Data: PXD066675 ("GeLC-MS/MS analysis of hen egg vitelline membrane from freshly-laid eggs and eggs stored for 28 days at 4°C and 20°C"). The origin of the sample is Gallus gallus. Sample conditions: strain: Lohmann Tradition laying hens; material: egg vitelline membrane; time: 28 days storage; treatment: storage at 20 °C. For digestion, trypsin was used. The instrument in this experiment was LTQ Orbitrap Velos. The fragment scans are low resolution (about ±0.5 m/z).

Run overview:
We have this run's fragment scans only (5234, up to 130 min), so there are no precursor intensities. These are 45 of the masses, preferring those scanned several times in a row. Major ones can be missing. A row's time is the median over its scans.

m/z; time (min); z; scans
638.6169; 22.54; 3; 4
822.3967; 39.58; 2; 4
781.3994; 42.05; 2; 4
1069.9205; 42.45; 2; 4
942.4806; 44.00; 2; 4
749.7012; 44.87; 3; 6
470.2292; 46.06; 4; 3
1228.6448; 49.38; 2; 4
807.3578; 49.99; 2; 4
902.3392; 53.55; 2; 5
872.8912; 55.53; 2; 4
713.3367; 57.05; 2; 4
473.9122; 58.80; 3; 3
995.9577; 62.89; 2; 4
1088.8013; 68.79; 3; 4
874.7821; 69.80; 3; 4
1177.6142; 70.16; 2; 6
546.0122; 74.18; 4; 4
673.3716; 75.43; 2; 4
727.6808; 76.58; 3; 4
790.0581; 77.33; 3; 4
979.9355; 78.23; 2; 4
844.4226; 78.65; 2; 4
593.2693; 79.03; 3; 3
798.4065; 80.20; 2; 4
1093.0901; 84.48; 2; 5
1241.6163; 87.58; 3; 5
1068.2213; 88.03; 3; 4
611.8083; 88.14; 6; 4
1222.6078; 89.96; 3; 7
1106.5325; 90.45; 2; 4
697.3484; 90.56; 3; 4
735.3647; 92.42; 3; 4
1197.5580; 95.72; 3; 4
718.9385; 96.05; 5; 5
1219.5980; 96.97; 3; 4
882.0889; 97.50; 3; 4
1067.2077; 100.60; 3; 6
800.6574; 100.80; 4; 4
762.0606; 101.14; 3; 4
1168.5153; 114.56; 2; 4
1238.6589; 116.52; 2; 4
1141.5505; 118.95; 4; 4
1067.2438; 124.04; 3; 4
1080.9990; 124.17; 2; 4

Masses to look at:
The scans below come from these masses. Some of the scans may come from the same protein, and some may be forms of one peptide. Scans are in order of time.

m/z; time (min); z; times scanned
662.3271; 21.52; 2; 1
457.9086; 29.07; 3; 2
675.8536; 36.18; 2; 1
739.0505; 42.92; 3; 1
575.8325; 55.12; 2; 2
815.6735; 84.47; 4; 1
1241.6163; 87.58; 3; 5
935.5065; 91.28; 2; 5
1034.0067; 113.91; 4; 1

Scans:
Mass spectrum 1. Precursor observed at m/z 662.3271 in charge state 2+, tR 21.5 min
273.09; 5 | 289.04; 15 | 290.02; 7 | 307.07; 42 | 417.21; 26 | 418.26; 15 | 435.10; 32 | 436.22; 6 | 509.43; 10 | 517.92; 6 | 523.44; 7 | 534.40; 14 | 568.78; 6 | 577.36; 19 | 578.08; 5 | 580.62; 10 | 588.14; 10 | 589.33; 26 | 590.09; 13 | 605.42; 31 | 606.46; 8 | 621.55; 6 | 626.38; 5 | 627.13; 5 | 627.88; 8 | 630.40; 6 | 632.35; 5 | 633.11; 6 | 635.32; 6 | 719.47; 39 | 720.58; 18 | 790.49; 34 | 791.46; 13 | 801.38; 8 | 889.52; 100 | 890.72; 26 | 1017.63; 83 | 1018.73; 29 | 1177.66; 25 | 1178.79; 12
Peak identities: y2 307.07, y3 435.10, y4 534.40, y5 605.42, y7 801.38, y11^2 577.36, y12^2 627.13, b6 523.44, b8 719.47, b9 790.49, b10 889.52, b11 1017.63, b11^2 509.43, b12 1177.66, b12^2 589.33, y2-H2O 289.04, y3-H2O 417.21, y3 M+1 436.22, y5 M+1 606.46, b8 M+1 720.58, b9 M+1 791.46, b10 M+1 890.72, b11 M+1 1018.73, b12 M+1 1178.79
First choice: AVAGSHPVAVQC(+57.02)Q
Estimated probability: 0.99

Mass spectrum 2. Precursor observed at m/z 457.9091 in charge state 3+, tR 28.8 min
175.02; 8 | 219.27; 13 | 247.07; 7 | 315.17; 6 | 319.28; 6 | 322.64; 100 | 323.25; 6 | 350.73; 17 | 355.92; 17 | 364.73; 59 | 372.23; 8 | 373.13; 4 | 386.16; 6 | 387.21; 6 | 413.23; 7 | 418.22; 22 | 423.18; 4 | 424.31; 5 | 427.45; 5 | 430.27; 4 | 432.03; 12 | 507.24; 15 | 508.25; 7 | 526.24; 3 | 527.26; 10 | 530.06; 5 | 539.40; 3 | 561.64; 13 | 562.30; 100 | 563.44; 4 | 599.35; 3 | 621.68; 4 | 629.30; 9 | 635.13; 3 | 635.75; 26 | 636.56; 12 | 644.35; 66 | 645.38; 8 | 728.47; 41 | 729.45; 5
Peak identities: y1 175.02, y3 319.28, y6 644.35, y6^2 322.64, y7^2 372.23, b5 629.30, b5^2 315.17, b6 728.47, b6^2 364.73, b7^2 413.23, b9^2 527.26, b11^2 599.35, y4-H2O 430.27, b6-H2O^2 355.92, y9-NH3^2 or y9-H2O^2 507.24, y6 M+1 645.38, b6 M+1 729.45
First choice: ARNTWVPVEGSR
Estimated probability: 0.90

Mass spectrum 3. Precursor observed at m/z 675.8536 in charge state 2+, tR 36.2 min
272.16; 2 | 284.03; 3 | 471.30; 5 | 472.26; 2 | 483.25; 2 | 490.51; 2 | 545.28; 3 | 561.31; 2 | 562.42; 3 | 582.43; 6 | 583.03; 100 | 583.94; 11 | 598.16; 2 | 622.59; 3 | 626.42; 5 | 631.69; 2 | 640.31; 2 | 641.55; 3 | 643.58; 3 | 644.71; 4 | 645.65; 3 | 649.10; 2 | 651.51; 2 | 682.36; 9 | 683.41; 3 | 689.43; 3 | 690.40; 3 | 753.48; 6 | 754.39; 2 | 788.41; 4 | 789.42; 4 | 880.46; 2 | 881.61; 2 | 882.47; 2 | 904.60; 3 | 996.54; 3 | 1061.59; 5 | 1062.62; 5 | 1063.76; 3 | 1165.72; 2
Peak identities: y4 471.30, y6 682.36, y7 753.48, y8 881.61, y9 996.54, y11^2 583.03, y12^2 626.42, b3 284.03, b6 598.16, b9 880.46, a11 1062.62, y6 M+1 683.41, y7 M+1 754.39
First choice: VSPADQAPNPLNK
Estimated probability: 0.99

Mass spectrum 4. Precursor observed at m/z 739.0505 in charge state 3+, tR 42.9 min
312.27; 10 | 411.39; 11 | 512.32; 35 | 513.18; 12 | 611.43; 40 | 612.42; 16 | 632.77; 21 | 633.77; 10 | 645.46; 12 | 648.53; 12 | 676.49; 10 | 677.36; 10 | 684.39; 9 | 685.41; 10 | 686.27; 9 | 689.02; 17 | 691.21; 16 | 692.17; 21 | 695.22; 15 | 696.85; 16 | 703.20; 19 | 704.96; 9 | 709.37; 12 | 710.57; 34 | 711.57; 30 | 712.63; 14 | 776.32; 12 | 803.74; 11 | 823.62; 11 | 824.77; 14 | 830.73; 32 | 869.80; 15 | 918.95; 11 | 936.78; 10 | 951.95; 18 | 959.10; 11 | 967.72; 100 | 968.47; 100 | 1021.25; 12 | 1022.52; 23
Peak identities: y2 312.27, y3 411.39, y4 512.32, y5 611.43, y6 710.57, y7 823.62, y9 1022.52, y15^2 869.80, y16^2 918.95, y17^2 967.72, y18^3 691.21, b7 648.53, b8 776.32, b12^2 632.77, b13^2 696.85, b19^2 1021.25, y4 M+1 513.18, y5 M+1 612.42
First choice: GSHPVAVQC(+57.02)QEAQLVVTVHR
Estimated probability: 0.99

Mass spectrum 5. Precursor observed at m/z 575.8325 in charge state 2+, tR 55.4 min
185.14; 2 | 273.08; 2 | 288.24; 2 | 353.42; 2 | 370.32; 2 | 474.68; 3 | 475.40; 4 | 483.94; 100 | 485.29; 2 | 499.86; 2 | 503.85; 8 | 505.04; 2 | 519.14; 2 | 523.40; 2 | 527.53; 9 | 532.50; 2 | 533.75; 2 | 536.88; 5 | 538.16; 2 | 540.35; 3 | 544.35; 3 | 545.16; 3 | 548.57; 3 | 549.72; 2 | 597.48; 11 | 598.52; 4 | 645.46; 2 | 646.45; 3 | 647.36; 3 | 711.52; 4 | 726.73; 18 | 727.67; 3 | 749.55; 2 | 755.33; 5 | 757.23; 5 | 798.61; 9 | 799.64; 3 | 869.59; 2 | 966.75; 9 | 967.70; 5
Peak identities: y2 288.24, y5 597.48, y6 711.52, y7 798.61, y9 966.75, y9^2 483.94, y10^2 527.53, b2 185.14, y5 M+1 598.52, y7 M+1 799.64, y9 M+1 967.70
First choice: PSPASNPVIIR
Estimated probability: 0.99

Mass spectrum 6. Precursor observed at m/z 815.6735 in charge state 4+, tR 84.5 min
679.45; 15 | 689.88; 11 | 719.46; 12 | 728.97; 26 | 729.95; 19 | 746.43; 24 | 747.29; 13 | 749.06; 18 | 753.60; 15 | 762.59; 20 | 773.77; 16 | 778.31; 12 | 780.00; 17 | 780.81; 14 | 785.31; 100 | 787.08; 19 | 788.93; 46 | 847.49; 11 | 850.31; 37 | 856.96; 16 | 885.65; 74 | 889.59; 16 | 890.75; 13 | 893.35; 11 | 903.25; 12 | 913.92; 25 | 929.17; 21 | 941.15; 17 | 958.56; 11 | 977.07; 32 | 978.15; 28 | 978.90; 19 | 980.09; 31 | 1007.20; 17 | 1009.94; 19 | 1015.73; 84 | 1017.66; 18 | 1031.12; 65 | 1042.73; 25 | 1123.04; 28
Peak identities: b8 719.46, b10 889.59, b11 1017.66, b14^2 746.43
First choice: AVAGSHPVAVQC(+57.02)QE(+57.02)AQLVVTVHRDLFGTGR
Estimated probability: 0.35

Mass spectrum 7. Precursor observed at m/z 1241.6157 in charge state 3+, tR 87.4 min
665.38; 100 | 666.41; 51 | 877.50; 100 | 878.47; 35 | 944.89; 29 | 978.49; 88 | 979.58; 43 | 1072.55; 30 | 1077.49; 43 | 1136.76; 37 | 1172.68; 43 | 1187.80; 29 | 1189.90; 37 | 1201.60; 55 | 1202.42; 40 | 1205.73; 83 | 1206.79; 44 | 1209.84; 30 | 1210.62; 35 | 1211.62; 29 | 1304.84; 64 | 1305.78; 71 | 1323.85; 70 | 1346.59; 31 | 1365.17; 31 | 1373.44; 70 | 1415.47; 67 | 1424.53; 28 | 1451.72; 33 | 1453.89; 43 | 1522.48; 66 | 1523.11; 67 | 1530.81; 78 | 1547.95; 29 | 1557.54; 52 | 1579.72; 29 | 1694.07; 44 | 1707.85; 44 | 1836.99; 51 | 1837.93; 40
Peak identities: y5 665.38, y7 877.50, y8 978.49, y9 1077.49, y10 1205.73, y11 1304.84, y14 1547.95, y15 1707.85, y16 1836.99, y19^2 1072.55, y26^2 1424.53, y28^2 1557.54, b15 1579.72, b25^2 1323.85, b26^2 1373.44, y10-H2O 1187.80, y5 M+1 666.41, y7 M+1 878.47, y8 M+1 979.58, y10 M+1 1206.79, y16 M+1 1837.93
First choice: HSSLNAAH(+57.02)NTVTFAAGLHEC(+57.02)GSVVQVTPDTLIYR
Estimated probability: 0.15
Other possibilities: H(+57.02)SSLNAAHNTVTFAAGLHEC(+57.02)GSVVQVTPDTLIYR (0.10); HSSLNAAHNTVTFAAGLH(+57.02)EC(+57.02)GSVVQVTPDTLIYR (0.10)

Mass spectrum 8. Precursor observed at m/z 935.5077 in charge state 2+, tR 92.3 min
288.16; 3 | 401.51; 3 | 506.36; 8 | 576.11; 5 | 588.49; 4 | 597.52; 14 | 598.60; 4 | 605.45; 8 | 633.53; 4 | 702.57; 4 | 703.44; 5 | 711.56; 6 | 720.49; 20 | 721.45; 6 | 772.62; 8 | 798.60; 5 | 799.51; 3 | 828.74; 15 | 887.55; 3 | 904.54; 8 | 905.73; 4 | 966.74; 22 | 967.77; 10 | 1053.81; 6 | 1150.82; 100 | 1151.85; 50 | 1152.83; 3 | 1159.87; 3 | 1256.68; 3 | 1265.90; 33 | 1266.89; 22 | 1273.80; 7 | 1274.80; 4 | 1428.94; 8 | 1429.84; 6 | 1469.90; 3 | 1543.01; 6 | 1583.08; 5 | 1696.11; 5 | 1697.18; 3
Relative to scan 5, the neutral mass is about 719.35 Da heavier. The peaks in common include scan 5's y5, y6, y7 and y9. Moved by the same mass: that scan's b2 to 904.54 (b8 here).
Peak identities: y3 401.51, y5 597.52, y6 711.56, y7 798.60, y9 966.74, y10 1053.81, y11 1150.82, y11^2 576.11, y12 1265.90, y12^2 633.53, y13 1428.94, y14 1543.01, y15^2 828.74, b5 605.45, b6 720.49, b8 904.54, b11 1159.87, b12 1273.80, b14 1469.90, b15 1583.08, b16 1696.11, b5-NH3 588.49, b6-H2O 702.57, b6-NH3 703.44, b8-NH3 887.55, b12-NH3 1256.68, y5 M+1 598.60, b6 M+1 721.45, b8 M+1 905.73, y9 M+1 967.77, y11 M+1 1151.85, y12 M+1 1266.89, b12 M+1 1274.80, y13 M+1 1429.84, b16 M+1 1697.18
First choice: TLINYDPSPASNPVIIR
Estimated probability: 0.99

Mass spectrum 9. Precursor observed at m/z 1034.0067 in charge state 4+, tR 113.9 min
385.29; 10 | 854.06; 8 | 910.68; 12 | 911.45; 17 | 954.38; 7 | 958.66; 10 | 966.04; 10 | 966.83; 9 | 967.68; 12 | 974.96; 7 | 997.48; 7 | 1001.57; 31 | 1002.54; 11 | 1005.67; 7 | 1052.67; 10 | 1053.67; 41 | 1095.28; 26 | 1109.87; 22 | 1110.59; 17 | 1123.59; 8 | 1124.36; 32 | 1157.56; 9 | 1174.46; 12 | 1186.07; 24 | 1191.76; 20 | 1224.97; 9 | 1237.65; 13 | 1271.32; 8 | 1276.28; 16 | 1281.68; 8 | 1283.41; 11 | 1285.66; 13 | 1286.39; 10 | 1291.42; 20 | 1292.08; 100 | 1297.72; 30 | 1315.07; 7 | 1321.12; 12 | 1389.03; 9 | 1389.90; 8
Peak identities: y3 385.29, y9 1052.67, y15^2 854.06, y16^2 910.68, y20^2 1109.87, y26^3 966.04, y30^3 1123.59, y31^3 1186.07, y34^3 1291.42, b10 1237.65, b17-H2O^2 1005.67
First choice: LM(+15.99)SDDWSTERPFTGFQLGDILNIQAEVSTENHVPLR at M+1
Estimated probability: 0.55
Other possibilities: LM(+15.99)SDDWSTERPFTGFQLGDILN(+0.98)IQAEVSTENHVPLR (0.10); LM(+15.99)SDDWSTERPFTGFQ(+0.98)LGDILNIQAEVSTENHVPLR (0.10)

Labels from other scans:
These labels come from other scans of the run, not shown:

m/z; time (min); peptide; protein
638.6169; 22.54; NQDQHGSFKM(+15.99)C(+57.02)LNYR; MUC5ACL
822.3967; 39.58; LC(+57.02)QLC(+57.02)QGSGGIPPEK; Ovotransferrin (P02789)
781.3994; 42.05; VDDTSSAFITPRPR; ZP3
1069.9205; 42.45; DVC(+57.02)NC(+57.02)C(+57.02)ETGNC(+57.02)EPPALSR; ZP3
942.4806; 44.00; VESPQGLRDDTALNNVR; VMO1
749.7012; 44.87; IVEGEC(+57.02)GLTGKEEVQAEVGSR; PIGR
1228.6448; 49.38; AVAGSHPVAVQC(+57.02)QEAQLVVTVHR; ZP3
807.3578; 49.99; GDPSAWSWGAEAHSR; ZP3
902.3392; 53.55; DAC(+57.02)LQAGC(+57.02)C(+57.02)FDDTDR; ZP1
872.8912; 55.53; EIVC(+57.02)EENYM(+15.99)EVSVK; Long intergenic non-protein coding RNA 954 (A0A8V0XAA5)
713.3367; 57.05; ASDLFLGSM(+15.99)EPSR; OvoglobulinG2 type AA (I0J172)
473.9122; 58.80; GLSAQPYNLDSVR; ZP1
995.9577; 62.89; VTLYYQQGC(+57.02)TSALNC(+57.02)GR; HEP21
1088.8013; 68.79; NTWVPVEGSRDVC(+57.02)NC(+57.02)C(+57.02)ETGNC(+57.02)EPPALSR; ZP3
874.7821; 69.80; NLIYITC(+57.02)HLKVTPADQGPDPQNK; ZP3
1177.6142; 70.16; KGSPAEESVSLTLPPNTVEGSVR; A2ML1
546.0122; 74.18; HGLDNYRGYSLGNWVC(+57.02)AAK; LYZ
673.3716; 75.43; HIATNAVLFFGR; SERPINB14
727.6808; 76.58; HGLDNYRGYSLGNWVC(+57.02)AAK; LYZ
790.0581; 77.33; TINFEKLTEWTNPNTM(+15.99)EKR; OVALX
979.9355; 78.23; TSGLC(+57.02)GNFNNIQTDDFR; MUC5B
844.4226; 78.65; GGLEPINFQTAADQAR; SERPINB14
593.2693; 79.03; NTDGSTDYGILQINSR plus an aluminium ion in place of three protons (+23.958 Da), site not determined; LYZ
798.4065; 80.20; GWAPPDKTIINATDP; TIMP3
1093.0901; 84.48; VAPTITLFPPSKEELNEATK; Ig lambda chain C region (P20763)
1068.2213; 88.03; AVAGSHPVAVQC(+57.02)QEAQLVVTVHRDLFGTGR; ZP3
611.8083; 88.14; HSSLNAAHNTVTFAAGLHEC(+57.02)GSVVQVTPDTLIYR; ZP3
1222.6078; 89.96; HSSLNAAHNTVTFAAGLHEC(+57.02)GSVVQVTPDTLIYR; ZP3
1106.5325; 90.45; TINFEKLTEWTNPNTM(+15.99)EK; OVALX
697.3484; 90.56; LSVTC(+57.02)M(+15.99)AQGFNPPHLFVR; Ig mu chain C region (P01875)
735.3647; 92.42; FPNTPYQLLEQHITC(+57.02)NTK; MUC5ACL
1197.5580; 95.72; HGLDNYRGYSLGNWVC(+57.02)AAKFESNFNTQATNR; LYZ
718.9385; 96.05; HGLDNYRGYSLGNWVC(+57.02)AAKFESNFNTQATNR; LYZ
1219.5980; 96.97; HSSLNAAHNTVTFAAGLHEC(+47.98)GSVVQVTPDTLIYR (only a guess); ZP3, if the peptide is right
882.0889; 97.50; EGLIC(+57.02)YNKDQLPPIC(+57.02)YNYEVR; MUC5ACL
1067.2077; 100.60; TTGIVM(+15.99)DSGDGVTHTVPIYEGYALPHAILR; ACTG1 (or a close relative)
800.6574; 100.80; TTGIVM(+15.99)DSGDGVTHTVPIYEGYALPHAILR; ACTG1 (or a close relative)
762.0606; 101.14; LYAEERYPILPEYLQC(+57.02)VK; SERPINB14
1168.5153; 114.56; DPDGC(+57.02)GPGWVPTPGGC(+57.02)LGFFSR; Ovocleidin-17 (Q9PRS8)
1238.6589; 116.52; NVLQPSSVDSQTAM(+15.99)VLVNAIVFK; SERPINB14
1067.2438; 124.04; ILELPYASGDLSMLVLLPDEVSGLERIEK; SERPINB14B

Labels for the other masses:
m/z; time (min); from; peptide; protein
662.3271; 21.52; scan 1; AVAGSHPVAVQC(+57.02)Q; ZP3
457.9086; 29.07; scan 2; ARNTWVPVEGSR; ZP3
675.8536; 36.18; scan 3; VSPADQAPNPLNK; a variant or close relative of ZP3
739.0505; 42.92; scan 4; GSHPVAVQC(+57.02)QEAQLVVTVHR; ZP3
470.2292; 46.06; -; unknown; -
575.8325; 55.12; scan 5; PSPASNPVIIR; ZP3
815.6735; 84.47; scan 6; AVAGSHPVAVQC(+57.02)QE(+57.02)AQLVVTVHRDLFGTGR (only a guess); ZP3, if the peptide is right
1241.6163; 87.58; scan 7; HSSLNAAH(+57.02)NTVTFAAGLHEC(+57.02)GSVVQVTPDTLIYR (only a guess); ZP3, if the peptide is right
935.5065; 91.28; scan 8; TLINYDPSPASNPVIIR; ZP3
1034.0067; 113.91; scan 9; LM(+15.99)SDDWSTERPFTGFQLGDILNIQAEVSTENHVPLR at M+1 (uncertain); ZP3, if the peptide is right
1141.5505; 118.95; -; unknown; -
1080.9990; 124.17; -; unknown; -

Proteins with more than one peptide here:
- Scans 1, 2, 3, 4, 5 and 8: 6 peptides of Zona pellucida sperm-binding protein 3 (ZP3, P79762) or of its close relatives. Scans 6, 7 and 9 may belong here too.